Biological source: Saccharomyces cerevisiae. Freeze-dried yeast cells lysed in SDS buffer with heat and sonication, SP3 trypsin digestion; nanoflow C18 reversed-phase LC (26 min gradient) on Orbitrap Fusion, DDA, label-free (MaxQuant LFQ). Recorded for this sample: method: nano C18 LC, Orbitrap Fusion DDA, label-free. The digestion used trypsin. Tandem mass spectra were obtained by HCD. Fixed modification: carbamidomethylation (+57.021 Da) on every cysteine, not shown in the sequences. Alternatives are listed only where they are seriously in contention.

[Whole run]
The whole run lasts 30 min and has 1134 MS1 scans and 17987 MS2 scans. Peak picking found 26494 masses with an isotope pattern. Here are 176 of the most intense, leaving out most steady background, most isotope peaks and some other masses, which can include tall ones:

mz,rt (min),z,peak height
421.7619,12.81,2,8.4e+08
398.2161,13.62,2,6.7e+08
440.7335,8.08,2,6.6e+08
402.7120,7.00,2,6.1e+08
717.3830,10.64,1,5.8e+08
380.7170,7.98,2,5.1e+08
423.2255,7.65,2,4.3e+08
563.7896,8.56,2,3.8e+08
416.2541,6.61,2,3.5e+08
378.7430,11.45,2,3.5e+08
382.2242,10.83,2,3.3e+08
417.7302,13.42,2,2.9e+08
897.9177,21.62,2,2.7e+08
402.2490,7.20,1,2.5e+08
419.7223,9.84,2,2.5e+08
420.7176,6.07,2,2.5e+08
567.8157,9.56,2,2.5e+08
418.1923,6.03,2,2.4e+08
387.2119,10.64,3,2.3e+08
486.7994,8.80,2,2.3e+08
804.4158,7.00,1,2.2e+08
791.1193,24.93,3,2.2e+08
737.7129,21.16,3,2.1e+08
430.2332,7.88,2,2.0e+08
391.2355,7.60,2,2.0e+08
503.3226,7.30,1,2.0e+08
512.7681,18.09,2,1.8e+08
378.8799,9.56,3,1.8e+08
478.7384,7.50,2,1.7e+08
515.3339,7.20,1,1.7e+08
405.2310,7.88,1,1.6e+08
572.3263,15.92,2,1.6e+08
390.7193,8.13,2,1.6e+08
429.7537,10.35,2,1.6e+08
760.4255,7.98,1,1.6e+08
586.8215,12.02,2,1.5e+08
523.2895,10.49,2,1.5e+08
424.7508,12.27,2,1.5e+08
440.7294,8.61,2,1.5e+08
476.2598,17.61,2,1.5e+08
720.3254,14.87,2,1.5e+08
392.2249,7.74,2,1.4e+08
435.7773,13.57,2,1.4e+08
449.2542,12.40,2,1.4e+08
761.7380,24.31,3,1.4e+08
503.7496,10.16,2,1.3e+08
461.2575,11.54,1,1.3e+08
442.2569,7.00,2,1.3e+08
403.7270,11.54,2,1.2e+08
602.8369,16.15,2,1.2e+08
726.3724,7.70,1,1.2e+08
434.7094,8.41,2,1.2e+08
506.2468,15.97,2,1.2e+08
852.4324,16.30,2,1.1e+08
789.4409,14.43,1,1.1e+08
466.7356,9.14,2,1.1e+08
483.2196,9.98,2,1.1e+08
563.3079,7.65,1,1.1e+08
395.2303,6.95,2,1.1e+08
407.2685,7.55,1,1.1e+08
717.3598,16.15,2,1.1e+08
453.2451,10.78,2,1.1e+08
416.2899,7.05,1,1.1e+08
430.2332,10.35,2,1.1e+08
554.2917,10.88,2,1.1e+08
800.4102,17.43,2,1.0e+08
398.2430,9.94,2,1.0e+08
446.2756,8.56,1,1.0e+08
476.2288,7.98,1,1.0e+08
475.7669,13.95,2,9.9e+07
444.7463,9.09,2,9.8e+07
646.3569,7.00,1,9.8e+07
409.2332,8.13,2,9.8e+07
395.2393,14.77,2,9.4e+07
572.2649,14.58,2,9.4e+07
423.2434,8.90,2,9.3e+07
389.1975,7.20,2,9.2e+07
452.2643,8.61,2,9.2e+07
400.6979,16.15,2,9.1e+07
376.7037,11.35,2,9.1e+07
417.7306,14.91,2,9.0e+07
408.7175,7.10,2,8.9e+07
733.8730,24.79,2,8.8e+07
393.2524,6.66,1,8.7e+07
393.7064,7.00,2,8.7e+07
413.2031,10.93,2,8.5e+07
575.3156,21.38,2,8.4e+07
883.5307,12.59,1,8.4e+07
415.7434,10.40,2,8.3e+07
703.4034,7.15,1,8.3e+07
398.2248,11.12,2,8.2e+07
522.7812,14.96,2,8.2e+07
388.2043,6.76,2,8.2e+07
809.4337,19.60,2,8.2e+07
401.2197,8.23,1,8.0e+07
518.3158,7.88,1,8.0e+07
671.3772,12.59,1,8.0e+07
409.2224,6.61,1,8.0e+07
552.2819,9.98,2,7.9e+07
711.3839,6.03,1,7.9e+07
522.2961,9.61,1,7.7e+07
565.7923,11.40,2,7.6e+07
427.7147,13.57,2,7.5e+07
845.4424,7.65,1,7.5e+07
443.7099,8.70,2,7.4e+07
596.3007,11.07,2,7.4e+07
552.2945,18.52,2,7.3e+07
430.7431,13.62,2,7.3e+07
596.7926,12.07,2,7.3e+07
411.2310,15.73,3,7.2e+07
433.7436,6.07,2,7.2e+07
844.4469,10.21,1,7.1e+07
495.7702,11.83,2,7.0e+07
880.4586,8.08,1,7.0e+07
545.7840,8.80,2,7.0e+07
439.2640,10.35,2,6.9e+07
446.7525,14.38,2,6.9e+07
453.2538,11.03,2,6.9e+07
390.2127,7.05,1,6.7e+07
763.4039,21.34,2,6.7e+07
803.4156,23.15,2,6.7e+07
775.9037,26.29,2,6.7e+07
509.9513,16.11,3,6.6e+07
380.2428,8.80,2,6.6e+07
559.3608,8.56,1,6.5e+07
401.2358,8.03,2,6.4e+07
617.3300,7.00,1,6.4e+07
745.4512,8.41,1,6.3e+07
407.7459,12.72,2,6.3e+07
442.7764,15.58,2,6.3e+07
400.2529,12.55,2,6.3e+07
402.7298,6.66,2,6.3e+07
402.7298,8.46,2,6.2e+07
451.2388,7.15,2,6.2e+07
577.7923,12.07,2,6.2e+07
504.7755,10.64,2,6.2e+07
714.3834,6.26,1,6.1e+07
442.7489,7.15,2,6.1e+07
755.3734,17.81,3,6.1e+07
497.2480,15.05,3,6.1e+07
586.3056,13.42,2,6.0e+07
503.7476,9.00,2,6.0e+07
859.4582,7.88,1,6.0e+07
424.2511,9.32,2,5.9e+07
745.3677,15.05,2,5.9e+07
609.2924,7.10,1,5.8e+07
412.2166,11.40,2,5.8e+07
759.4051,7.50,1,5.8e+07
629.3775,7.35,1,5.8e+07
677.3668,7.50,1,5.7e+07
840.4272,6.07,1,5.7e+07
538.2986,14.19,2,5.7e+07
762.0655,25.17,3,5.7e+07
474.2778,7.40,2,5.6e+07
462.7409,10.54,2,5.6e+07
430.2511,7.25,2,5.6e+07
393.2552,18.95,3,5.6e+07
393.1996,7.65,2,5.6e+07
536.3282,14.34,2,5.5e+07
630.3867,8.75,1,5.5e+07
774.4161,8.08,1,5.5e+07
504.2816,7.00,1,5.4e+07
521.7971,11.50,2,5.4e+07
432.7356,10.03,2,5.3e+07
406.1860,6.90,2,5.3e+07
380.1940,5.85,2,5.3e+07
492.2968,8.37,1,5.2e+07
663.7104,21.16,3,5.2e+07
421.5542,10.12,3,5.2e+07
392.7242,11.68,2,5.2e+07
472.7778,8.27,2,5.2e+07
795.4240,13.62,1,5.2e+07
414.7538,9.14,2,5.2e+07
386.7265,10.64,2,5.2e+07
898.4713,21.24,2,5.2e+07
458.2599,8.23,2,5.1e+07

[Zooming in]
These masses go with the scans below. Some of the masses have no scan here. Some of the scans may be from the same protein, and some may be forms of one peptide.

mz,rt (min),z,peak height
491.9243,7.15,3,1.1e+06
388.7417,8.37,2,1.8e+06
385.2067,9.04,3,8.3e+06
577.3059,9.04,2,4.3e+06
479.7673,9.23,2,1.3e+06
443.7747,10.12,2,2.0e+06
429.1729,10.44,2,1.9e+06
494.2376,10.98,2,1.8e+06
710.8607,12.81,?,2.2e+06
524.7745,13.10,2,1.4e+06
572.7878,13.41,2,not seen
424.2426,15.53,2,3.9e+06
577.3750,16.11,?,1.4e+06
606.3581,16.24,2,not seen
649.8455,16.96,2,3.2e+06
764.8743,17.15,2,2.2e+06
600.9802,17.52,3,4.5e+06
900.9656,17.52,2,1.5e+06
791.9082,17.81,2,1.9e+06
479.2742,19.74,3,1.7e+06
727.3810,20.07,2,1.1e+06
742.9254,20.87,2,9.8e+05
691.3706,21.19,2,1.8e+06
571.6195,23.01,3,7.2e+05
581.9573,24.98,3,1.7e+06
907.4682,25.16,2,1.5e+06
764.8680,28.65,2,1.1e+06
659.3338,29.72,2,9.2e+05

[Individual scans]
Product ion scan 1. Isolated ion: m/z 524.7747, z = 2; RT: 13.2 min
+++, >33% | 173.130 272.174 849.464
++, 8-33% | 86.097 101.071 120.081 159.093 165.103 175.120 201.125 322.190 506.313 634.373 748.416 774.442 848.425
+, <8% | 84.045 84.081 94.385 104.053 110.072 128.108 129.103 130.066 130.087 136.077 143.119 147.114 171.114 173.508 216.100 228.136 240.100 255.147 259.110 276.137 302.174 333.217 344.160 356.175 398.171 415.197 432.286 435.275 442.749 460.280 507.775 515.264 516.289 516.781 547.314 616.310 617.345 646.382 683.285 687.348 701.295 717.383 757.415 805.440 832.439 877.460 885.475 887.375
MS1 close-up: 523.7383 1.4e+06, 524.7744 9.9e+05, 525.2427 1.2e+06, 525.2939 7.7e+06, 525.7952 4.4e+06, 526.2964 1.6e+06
Candidate: TVMQEALEK
ID confidence: 0.50
Other possibilities: none close
Protein: Glycogen phosphorylase (GPH1, P06738), if the peptide is right
Matched peaks:
84.05: immonium E-H2O
84.08: immonium K-NH3
86.10: immonium L/I
101.07: immonium Q
104.05: immonium M
129.10: y1-H2O
130.09: y1-NH3
147.11: y1
173.13: a2
201.13: b2
460.28: y4
717.38: y6
848.43: y7

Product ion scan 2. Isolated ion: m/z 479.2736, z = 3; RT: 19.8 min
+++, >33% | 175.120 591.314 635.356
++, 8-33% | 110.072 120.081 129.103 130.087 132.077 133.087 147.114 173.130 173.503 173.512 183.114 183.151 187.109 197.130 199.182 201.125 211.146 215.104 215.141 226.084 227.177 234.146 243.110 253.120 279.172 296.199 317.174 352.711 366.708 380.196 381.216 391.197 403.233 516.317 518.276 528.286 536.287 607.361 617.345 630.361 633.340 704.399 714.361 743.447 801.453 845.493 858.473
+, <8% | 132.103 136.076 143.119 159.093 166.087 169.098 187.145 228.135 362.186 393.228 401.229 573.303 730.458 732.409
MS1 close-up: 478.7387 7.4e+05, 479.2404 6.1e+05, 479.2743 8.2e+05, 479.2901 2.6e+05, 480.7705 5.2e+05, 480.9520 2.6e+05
Candidate: ELHVGVPLLSSER
ID confidence: 0.99
Other possibilities: none close
Protein: Choline kinase (CKI1, P20485)
Matched peaks:
110.07: immonium H
173.13: int LS-CO
175.12: y1
183.11: int LS-H2O
183.15: int PL-CO
197.13: int VP
199.18: int LL-CO
201.13: int LS
211.15: int PL
215.14: a2
227.18: int LL
362.19: b3-H2O
366.71: b7++
380.20: b3
391.20: y3
393.23: int HVGV
401.23: y7++
518.28: b5-H2O
536.29: b5
573.30: y5-H2O
591.31: y5
607.36: a6
617.35: b6-H2O
635.36: b6
704.40: y6
732.41: b7
801.45: y7
845.49: b8

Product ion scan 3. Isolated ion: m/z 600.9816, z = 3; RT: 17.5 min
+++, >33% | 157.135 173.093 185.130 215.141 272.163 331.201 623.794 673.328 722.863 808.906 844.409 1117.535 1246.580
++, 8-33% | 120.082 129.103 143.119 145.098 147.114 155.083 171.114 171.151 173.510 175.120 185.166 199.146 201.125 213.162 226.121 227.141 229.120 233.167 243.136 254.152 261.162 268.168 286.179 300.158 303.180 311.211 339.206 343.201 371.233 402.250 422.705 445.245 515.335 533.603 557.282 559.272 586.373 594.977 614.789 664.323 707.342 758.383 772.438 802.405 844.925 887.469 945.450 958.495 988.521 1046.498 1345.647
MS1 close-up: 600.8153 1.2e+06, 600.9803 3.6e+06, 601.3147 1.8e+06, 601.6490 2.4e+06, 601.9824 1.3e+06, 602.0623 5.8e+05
Candidate: LATAVVEATTHFDNPSK
ID confidence: 0.99
Other possibilities: none close
Protein: Pyridoxal 5'-phosphate synthase subunit SNZ1 (SNZ1, Q03148)
Matched peaks:
120.08: immonium F
129.10: y1-H2O
143.12: int AV-CO
145.10: int AT-CO
147.11: y1
155.08: int AT-H2O
157.14: a2
171.11: int AV
171.15: int VV-CO
173.09: int AT
185.13: b2
199.15: int VV
201.13: int VE-CO
229.12: int VE
254.15: int TAV-H2O
268.17: b3-H2O
272.16: int TAV
286.18: b3
300.16: int VEA
331.20: y3
339.21: b4-H2O
343.20: int ATAV
371.23: int TAVV
422.71: y7++
445.25: y4
559.27: y10++
594.98: precursor-H2O+++
614.79: y11-H2O++
623.79: y11++
664.32: y12-H2O++
673.33: y12++
707.34: y6
722.86: y13++
758.38: y14++
808.91: y15++
844.41: y7
945.45: y8
1046.50: y9
1117.54: y10
1246.58: y11
1345.65: y12

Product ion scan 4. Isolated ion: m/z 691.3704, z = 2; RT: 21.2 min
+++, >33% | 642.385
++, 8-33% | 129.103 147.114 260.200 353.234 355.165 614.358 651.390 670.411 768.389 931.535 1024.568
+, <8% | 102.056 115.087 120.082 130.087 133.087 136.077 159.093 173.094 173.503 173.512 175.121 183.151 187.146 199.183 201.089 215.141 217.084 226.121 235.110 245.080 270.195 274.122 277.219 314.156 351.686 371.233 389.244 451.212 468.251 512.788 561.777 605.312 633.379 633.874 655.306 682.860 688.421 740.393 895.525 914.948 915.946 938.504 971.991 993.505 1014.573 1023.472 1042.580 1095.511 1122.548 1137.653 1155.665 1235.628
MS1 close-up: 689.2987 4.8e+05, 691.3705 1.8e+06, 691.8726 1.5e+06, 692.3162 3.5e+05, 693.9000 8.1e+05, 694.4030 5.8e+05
Candidate: RLT(+79.97)GFLPQEIK
ID confidence: 0.99
Other possibilities: none close
Protein: Glycogen phosphorylase (GPH1, P06738)
Matched peaks:
102.06: immonium E
120.08: immonium F
129.10: y1-H2O
130.09: y1-NH3
147.11: y1
226.12: int PQ
260.20: y2
270.20: b2
353.23: b3-H3PO4
355.17: int PQE
371.23: y3-H2O
389.24: y3
451.21: b3
468.25: int LPQE
512.79: b9-H3PO4++
561.78: b9++
614.36: y5
642.39: precursor-H3PO4++
655.31: b5
670.41: b6-H3PO4
682.86: precursor-NH3++
740.39: a6
768.39: b6
895.53: b8-H3PO4
931.54: y8
993.51: b8
1014.57: y9-H3PO4
1024.57: b9-H3PO4
1122.55: b9
1137.65: b10-H3PO4
1235.63: b10

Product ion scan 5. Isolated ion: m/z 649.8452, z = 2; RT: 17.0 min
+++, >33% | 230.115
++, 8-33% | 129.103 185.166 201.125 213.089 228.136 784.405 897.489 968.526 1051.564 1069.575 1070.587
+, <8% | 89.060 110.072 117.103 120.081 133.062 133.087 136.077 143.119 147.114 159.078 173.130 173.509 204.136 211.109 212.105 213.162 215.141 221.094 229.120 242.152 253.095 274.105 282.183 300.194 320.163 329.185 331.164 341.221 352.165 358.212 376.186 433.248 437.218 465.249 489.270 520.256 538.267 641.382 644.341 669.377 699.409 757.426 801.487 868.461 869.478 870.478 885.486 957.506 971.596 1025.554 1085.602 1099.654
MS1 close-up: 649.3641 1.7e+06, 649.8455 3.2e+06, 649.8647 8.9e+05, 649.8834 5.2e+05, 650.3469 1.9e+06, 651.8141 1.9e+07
Candidate: YGVIVHDIATPN
ID confidence: 0.99
Other possibilities: none close
Protein: Mannose-1-phosphate guanyltransferase (PSA1, P41940)
Matched peaks:
110.07: immonium H
133.06: y1
136.08: immonium Y
185.17: int VI-CO
201.13: int DI-CO
212.11: y2-H2O
213.09: y2-NH3
213.16: int VI
221.09: b2
229.12: int DI
230.12: y2
253.10: int HD
320.16: b3
331.16: y3
352.17: int VHD
433.25: b4
437.22: int HDIA
465.25: int IVHD
641.38: a6
669.38: b6
784.41: b7
897.49: b8
968.53: b9
1051.56: b10-H2O
1069.58: b10
1070.59: b10 iso1

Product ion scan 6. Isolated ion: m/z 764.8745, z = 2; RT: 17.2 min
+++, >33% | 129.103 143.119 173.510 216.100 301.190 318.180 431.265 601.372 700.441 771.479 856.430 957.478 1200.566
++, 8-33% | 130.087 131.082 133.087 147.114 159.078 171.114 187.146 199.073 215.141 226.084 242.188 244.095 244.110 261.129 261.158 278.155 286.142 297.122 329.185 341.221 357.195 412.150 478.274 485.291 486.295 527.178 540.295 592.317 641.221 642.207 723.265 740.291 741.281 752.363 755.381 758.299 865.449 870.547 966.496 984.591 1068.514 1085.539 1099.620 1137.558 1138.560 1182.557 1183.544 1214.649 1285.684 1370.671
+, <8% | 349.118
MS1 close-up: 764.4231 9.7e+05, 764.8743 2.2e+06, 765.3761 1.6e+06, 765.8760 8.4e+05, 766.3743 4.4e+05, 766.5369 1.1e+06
Candidate: SAGIDQTTYNSIMK
ID confidence: 0.99
Other possibilities: none close
Protein: Actin (ACT1, P60010)
Matched peaks:
129.10: y1-H2O
130.09: y1-NH3
131.08: a2
147.11: y1
159.08: b2
216.10: b3
261.13: y2-NH3
278.16: y2
286.14: int GID
301.19: a4
329.19: b4
478.27: y4
592.32: y5
755.38: y6
856.43: y7
957.48: y8
1068.51: y9-NH3
1085.54: y9
1182.56: y10-H2O
1183.54: y10-NH3
1200.57: y10
1370.67: y12

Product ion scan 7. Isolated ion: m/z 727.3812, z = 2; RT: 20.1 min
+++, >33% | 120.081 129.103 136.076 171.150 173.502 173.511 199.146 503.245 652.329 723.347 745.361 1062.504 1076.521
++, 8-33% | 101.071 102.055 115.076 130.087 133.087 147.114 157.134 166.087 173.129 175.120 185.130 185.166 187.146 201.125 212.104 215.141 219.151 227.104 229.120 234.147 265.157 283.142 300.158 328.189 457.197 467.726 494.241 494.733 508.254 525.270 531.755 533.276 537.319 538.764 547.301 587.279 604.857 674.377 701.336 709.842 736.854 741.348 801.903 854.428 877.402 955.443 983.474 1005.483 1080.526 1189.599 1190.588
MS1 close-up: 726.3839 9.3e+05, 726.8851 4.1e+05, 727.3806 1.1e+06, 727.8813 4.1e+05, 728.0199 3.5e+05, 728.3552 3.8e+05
Candidate: AHDIATNPNAAIVF
ID confidence: 0.99
Other possibilities: none close
Protein: Pyridoxamine 5'-phosphate oxidase (PDX3, P38075)
Matched peaks:
120.08: immonium F
166.09: y1
265.16: y2
283.14: int PNA
300.16: int DIA
467.73: b9++
494.24: b10-H2O++
494.73: b10-NH3++
503.25: b10++
508.25: b5
538.76: b11++
723.35: b7
1005.48: b10
1076.52: b11
1189.60: b12

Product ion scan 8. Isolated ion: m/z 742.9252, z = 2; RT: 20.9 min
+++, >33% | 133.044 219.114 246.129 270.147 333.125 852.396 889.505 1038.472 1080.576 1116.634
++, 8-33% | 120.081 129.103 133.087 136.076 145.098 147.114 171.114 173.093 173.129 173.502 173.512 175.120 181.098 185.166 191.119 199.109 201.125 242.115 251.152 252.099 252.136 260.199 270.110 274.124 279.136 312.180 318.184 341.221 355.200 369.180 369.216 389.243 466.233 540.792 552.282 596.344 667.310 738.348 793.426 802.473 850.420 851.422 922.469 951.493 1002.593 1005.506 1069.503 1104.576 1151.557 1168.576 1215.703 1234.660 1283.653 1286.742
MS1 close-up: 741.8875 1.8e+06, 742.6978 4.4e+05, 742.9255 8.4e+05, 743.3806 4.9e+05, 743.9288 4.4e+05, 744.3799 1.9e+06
Candidate: PTAVNLSNSLVEIK
ID confidence: 0.99
Other possibilities: none close
Protein: Methylthioribose-1-phosphate isomerase (MRI1, Q06489)
Matched peaks:
129.10: y1-H2O
147.11: y1
171.11: a2
181.10: b2-H2O
199.11: b2
252.14: b3-H2O
260.20: y2
270.15: b3
341.22: a4
369.22: b4
389.24: y3
466.23: b5-NH3
596.34: b6
802.47: y7
889.51: y8
1002.59: y9
1116.63: y10
1215.70: y11
1286.74: y12

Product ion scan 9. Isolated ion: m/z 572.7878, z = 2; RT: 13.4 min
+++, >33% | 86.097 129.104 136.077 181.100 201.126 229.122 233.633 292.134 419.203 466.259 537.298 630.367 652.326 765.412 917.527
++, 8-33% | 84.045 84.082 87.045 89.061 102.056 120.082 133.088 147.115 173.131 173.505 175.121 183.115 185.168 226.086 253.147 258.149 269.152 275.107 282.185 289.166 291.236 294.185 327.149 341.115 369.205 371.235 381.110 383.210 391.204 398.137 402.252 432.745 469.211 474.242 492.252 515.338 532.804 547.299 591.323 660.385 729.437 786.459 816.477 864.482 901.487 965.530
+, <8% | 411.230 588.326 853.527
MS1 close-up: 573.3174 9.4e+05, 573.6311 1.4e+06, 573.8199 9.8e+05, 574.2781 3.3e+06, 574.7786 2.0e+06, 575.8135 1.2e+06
Candidate: ENDGVDIINR
ID confidence: 0.99
Other possibilities: none close
Protein: Glycogen phosphorylase (GPH1, P06738)
Matched peaks:
84.05: immonium E-H2O
86.10: immonium L/I
102.06: a1
175.12: y1
226.09: b2-H2O
289.17: y2
341.12: b3-H2O
398.14: b4-H2O
402.25: y3
515.34: y4
630.37: y5
729.44: y6
786.46: y7
901.49: y8

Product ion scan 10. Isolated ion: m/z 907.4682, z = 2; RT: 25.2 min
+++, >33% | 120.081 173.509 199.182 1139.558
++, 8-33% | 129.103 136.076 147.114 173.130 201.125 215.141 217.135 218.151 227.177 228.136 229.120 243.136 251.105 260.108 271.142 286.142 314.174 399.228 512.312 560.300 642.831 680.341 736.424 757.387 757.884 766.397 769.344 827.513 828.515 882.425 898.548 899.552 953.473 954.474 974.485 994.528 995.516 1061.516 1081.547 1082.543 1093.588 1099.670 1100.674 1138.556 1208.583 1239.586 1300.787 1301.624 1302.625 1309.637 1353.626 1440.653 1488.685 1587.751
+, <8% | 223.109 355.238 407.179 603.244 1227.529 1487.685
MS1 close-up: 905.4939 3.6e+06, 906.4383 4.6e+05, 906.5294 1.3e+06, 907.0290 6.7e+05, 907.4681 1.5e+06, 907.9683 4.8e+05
Candidate: none found

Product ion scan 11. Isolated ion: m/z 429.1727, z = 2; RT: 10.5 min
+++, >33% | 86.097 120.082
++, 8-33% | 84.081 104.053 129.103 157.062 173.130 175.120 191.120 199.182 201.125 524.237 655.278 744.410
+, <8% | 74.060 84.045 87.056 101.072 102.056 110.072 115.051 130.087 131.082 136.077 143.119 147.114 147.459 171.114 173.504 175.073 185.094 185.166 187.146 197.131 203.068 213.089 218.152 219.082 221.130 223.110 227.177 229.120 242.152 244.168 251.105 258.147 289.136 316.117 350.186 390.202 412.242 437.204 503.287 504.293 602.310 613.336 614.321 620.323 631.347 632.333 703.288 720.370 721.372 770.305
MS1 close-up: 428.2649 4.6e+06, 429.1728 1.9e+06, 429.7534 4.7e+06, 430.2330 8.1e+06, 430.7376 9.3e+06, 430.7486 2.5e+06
Candidate: SDMSMMR
ID confidence: 0.99
Other possibilities: none close
Protein: Cytochrome b-c1 complex subunit 1, mitochondrial (COR1, P07256)
Matched peaks:
104.05: immonium M
175.07: a2
175.12: y1
203.07: b2
289.14: y2-NH3
437.20: y3
524.24: y4
655.28: y5
770.31: y6

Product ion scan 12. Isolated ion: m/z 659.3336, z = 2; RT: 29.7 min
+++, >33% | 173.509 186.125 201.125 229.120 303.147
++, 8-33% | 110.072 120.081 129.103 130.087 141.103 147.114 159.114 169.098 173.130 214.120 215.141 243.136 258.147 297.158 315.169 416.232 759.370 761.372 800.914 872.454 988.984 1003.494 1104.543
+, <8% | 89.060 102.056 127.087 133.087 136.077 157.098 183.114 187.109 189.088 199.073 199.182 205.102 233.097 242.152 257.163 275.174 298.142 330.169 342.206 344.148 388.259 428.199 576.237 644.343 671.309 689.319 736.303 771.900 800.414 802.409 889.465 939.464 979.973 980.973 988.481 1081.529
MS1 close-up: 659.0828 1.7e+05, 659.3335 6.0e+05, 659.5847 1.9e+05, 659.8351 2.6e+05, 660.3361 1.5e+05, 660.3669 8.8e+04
Candidate: NVTMIDDLIHF
ID confidence: 0.99
Other possibilities: none close
Protein: Cytochrome b-c1 complex subunit 1, mitochondrial (COR1, P07256)
Matched peaks:
110.07: immonium H
120.08: immonium F
186.13: a2
214.12: b2
297.16: b3-H2O
298.14: b3-NH3
303.15: y2
315.17: b3
342.21: int DLI
344.15: int IDD
416.23: y3
428.20: b4-H2O
644.34: y5
759.37: y6
872.45: y7
1003.49: y8
1104.54: y9

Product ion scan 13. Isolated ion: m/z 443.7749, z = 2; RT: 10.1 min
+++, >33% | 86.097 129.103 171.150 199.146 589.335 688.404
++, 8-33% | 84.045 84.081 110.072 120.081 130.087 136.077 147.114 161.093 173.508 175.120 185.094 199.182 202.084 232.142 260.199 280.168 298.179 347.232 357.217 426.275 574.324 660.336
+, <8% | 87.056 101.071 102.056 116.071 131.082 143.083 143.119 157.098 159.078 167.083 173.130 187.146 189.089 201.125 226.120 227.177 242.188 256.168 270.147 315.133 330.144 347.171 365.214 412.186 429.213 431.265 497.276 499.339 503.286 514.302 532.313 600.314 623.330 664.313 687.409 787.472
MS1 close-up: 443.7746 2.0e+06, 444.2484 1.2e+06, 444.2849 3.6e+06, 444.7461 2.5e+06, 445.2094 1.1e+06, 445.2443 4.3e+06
Candidate: VVVGTGNIK
ID confidence: 0.99
Other possibilities: none close
Protein: Cytochrome b-c1 complex subunit 1, mitochondrial (COR1, P07256)
Matched peaks:
84.08: immonium K-NH3
86.10: immonium L/I
87.06: immonium N
129.10: y1-H2O
130.09: y1-NH3
131.08: int GT-CO
147.11: y1
157.10: int VG
159.08: int GT
171.15: a2
199.15: b2
242.19: y2-H2O
256.17: int VVG
260.20: y2
330.14: int GTGN
357.22: y3-NH3
431.27: y4
514.30: y5-H2O
532.31: y5
589.34: y6
688.40: y7
787.47: y8

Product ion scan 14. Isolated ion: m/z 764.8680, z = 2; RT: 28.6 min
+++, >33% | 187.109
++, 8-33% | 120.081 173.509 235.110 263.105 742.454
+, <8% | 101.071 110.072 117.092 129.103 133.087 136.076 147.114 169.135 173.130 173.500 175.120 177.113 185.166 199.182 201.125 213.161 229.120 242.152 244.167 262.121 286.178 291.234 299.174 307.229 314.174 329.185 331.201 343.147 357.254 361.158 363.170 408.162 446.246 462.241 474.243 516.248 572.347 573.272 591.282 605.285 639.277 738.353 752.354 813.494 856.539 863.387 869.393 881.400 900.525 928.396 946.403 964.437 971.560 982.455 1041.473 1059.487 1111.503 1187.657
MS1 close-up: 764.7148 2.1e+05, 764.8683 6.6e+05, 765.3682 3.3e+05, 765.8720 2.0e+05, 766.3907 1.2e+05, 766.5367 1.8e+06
Candidate: MTQIMFETFNVPA
ID confidence: 0.99
Other possibilities: none close
Protein: Actin (ACT1, P60010)
Matched peaks:
101.07: immonium Q
120.08: immonium F
187.11: y2
242.15: int QI
262.12: int FN
286.18: y3
343.15: b3-H2O
361.16: b3
363.17: int TFN
408.16: int MFE
446.25: a4
462.24: int TFNV
474.24: b4
605.29: b5
752.35: b6
863.39: b7-H2O
881.40: b7
964.44: b8-H2O
982.46: b8
1111.50: b9-H2O

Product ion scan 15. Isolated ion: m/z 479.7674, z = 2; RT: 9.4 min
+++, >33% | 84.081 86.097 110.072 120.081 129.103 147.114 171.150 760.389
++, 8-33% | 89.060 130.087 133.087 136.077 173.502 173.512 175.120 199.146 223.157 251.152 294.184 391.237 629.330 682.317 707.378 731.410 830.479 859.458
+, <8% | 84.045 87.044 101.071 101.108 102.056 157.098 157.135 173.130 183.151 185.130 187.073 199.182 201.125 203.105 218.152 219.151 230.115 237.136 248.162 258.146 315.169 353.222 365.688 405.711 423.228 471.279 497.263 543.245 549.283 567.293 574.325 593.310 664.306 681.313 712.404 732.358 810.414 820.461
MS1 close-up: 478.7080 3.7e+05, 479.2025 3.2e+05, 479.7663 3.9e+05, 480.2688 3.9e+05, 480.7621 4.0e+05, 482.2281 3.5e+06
Candidate: VVGEENLAK
ID confidence: 0.99
Other possibilities: none close
Protein: 1-acyl-sn-glycerol-3-phosphate acyltransferase (SLC1, P33333)
Matched peaks:
84.05: immonium E-H2O
84.08: immonium K-NH3
86.10: immonium L/I
101.11: immonium K
102.06: immonium E
129.10: y1-H2O
130.09: y1-NH3
147.11: y1
171.15: a2
199.15: b2
201.13: y2-NH3
218.15: y2
574.33: y5
760.39: y7
859.46: y8

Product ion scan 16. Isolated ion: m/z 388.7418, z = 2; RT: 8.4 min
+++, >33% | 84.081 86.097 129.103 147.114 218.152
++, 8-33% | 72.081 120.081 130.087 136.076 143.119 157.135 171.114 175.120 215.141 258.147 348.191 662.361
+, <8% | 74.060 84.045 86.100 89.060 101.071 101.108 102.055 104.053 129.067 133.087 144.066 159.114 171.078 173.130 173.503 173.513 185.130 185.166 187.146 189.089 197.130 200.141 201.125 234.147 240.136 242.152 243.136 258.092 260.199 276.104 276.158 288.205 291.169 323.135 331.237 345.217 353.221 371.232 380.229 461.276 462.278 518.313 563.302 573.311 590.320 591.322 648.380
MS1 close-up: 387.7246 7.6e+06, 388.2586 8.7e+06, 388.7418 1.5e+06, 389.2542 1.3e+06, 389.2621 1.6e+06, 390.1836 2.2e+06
Candidate: KGSMLLK
ID confidence: 0.90
Other possibilities: none close
Protein: 3-hydroxyanthranilate 3,4-dioxygenase (BNA1, P47096)
Matched peaks:
84.08: immonium K-NH3
86.10: immonium L/I
101.11: a1
104.05: immonium M
129.10: y1-H2O
130.09: y1-NH3
147.11: y1
258.09: int GSM-H2O
260.20: y2
276.10: int GSM
380.23: precursor-NH3++
648.38: y6

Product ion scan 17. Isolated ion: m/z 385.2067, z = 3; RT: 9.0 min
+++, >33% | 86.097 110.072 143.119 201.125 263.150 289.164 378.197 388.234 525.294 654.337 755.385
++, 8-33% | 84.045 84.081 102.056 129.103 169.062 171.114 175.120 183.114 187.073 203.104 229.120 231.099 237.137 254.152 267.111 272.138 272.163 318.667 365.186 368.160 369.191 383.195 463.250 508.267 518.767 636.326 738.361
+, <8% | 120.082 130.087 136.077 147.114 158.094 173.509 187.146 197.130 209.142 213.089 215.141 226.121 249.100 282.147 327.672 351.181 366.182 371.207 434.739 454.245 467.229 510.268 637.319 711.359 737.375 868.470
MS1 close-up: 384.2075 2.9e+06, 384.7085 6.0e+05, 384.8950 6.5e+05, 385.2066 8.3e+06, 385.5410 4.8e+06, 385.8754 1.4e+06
Candidate: VEGITEHVNR
ID confidence: 0.99
Other possibilities: none close
Protein: Pyridoxamine 5'-phosphate oxidase (PDX3, P38075)
Matched peaks:
84.05: immonium E-H2O
86.10: immonium L/I
102.06: immonium E
110.07: immonium H
143.12: int GI-CO
158.09: y1-NH3
169.06: int EG-H2O
171.11: int GI
175.12: y1
187.07: int EG
187.15: int IT-CO
197.13: int IT-H2O
201.13: a2
203.10: int TE-CO
209.14: int HV-CO
213.09: int TE-H2O
215.14: int IT
229.12: b2
231.10: int TE
237.14: int HV
249.10: int EH-H2O
254.15: int GIT-H2O
263.15: y4++
267.11: int EH
272.14: y2-NH3
272.16: int GIT
289.16: y2
318.67: y5-H2O++
327.67: y5++
351.18: int HVN
366.18: int EHV
368.16: int TEH
369.19: y6-H2O++
371.21: y3-NH3
378.20: y6++
388.23: y3
434.74: y7++
454.25: y8-H2O++
463.25: y8++
467.23: int TEHV
508.27: y4-NH3
518.77: y9-H2O++
525.29: y4
636.33: y5-H2O
654.34: y5
737.38: y6-H2O
738.36: y6-NH3
755.39: y6
868.47: y7

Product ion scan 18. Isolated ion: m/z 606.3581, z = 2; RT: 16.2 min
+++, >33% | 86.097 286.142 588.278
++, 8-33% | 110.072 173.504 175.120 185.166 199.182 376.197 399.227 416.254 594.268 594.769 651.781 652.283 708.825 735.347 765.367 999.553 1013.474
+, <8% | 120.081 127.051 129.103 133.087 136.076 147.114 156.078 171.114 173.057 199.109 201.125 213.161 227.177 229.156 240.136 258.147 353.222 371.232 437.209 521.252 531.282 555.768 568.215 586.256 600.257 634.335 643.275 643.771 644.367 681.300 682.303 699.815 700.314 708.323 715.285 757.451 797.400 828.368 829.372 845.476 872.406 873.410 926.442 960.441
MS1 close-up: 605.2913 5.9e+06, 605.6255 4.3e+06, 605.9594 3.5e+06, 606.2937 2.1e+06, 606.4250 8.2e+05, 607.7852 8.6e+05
Candidate: IVGNALIDPTAK
ID confidence: 0.90
Other possibilities: none close
Protein: Mannose-1-phosphate guanyltransferase (PSA1, P41940)
Matched peaks:
86.10: immonium L/I
129.10: y1-H2O
147.11: y1
185.17: a2
201.13: y2-NH3
213.16: b2
399.23: y4-NH3
416.25: y4
531.28: y5
644.37: y6
757.45: y7
999.55: y10

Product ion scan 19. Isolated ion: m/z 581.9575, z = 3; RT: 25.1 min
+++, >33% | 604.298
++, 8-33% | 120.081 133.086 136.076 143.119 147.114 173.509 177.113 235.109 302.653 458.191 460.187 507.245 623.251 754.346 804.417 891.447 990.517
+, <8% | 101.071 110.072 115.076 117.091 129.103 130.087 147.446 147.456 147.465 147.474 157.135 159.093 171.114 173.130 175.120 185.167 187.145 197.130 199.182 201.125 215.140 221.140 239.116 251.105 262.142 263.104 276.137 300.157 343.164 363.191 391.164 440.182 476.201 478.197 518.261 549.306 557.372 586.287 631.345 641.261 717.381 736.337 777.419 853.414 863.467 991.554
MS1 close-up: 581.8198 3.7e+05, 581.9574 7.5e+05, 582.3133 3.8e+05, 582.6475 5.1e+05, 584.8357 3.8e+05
Candidate: DFQSYIVSSLPGSTDK
ID confidence: 0.99
Other possibilities: none close
Protein: Cytochrome b-c1 complex subunit 1, mitochondrial (COR1, P07256)
Matched peaks:
101.07: immonium Q
120.08: immonium F
129.10: y1-H2O
130.09: y1-NH3
136.08: immonium Y
147.11: y1
173.13: int SL-CO
201.13: int SL
235.11: a2
251.11: int SY
262.14: y2
263.10: b2
276.14: int FQ
302.65: y6++
343.16: int PGST
363.19: y3
391.16: b3
458.19: int PGSTD
460.19: b4-H2O
478.20: b4
507.25: y5
586.29: y6-H2O
604.30: y6
623.25: b5-H2O
641.26: b5
717.38: y7
736.34: b6-H2O
754.35: b6
804.42: y8
853.41: b7
891.45: y9
990.52: y10

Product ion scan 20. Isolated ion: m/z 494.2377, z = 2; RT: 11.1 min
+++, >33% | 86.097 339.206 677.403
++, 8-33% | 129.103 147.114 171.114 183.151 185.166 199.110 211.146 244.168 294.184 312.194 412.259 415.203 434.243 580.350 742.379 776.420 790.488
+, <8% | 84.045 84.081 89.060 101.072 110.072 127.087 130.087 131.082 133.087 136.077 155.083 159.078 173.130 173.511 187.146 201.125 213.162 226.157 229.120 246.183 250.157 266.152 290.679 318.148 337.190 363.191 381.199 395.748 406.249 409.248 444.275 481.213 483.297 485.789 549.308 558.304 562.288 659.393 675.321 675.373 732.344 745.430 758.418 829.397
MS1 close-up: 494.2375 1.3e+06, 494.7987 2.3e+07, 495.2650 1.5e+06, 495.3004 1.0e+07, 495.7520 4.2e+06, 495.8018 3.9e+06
Candidate: SAPGYYMAK
ID confidence: 0.90
Other possibilities: none close
Protein: Glycogen phosphorylase (GPH1, P06738)
Matched peaks:
84.08: immonium K-NH3
129.10: y1-H2O
130.09: y1-NH3
131.08: a2
136.08: immonium Y
147.11: y1
159.08: b2
201.13: y2-NH3
415.20: y7++
675.32: y5
732.34: y6
829.40: y7

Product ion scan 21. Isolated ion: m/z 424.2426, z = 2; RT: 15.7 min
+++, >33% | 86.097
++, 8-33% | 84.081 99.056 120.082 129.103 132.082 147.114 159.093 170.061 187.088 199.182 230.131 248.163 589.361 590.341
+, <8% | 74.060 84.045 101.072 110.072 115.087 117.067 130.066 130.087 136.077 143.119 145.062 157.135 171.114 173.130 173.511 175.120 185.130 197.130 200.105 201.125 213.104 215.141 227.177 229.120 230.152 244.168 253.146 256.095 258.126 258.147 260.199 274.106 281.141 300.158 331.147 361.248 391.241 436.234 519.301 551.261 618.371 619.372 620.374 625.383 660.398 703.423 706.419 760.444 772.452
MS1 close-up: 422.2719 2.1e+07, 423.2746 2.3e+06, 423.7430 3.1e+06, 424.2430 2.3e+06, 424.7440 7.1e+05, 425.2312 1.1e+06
Candidate: SGLAQMLK
ID confidence: 0.99
Other possibilities: none close
Protein: Pyridoxal 5'-phosphate synthase subunit SNZ1 (SNZ1, Q03148)
Matched peaks:
84.05: immonium Q-NH3
84.08: immonium K-NH3
86.10: immonium L/I
101.07: immonium Q
117.07: a2
129.10: y1-H2O
130.09: y1-NH3
145.06: b2
147.11: y1
230.15: a3
258.15: b3
260.20: y2
331.15: int AQM
391.24: y3
519.30: y4
590.34: y5
703.42: y6
760.44: y7

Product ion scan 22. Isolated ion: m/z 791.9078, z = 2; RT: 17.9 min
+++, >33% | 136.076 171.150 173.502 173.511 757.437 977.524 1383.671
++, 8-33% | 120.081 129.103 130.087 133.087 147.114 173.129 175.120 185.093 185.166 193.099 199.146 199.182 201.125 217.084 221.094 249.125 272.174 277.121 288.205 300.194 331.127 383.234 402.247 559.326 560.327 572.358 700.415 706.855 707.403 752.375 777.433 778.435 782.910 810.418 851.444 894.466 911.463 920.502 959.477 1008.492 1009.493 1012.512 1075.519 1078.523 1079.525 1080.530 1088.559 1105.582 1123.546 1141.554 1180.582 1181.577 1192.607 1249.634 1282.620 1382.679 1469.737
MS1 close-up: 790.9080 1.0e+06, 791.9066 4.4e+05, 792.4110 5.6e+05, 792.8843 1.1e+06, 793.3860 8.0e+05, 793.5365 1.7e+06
Candidate: IGYGSQGYGQGLNLR
ID confidence: 0.99
Other possibilities: none close
Protein: Ketol-acid reductoisomerase, mitochondrial (ILV5, P06168)
Matched peaks:
136.08: immonium Y
175.12: y1
288.21: y2
402.25: y3
572.36: y5
700.42: y6
706.86: y13++
757.44: y7
782.91: precursor-H2O++
920.50: y8
977.52: y9
1088.56: y10-NH3
1105.58: y10
1181.58: b12
1192.61: y11
1249.63: y12
1469.74: y14

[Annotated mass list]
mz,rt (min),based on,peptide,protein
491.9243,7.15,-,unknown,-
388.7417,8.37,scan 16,KGSMLLK,BNA1
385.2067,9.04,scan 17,VEGITEHVNR,PDX3
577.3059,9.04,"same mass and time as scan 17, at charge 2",VEGITEHVNR,PDX3
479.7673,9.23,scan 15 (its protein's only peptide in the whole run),VVGEENLAK,SLC1 (rests on one peptide)
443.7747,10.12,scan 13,VVVGTGNIK,COR1
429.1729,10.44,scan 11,SDMSMMR,COR1
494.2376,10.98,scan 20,SAPGYYMAK,GPH1
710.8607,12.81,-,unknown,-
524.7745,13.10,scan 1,TVMQEALEK (only a guess),"GPH1, if the peptide is right"
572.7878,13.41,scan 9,ENDGVDIINR,GPH1
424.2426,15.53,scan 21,SGLAQMLK,SNZ1
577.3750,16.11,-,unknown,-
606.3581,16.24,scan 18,IVGNALIDPTAK,PSA1
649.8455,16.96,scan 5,YGVIVHDIATPN,PSA1
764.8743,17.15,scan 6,SAGIDQTTYNSIMK,ACT1
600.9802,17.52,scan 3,LATAVVEATTHFDNPSK,SNZ1
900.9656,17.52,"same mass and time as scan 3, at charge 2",LATAVVEATTHFDNPSK,SNZ1
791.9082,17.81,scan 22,IGYGSQGYGQGLNLR,ILV5
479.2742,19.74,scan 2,ELHVGVPLLSSER,CKI1
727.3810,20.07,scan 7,AHDIATNPNAAIVF,PDX3
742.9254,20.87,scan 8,PTAVNLSNSLVEIK,MRI1
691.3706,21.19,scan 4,RLT(+79.97)GFLPQEIK,GPH1
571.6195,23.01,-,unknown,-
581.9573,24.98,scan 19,DFQSYIVSSLPGSTDK,COR1
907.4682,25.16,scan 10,unknown,-
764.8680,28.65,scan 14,MTQIMFETFNVPA,ACT1
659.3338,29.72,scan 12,NVTMIDDLIHF,COR1

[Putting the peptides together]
- Scans 3 and 21: 2 peptides of Pyridoxal 5'-phosphate synthase subunit SNZ1 (SNZ1, Q03148). These scans cover residues 10-17 and 247-263 of its 297 residues.
- Scans 4, 9 and 20: 3 peptides of Glycogen phosphorylase (GPH1, P06738). These scans cover residues 29-39, 608-617 and 680-688 of its 902 residues. Scan 1 may belong here too.
- Scans 5 and 18: 2 peptides of Mannose-1-phosphate guanyltransferase (PSA1, P41940). These scans cover residues 144-155 and 251-262 of its 361 residues.
- Scans 6 and 14: 2 peptides of Actin (ACT1, P60010). These scans cover residues 119-131 and 271-284 of its 375 residues.
- Scans 7 and 17: 2 peptides of Pyridoxamine 5'-phosphate oxidase (PDX3, P38075). These scans cover residues 97-110 and 121-130 of its 228 residues.
- Scans 11, 12, 13 and 19: 4 peptides of Cytochrome b-c1 complex subunit 1, mitochondrial (COR1, P07256). These scans cover residues 100-115, 207-215, 336-346 and 450-456 of its 457 residues.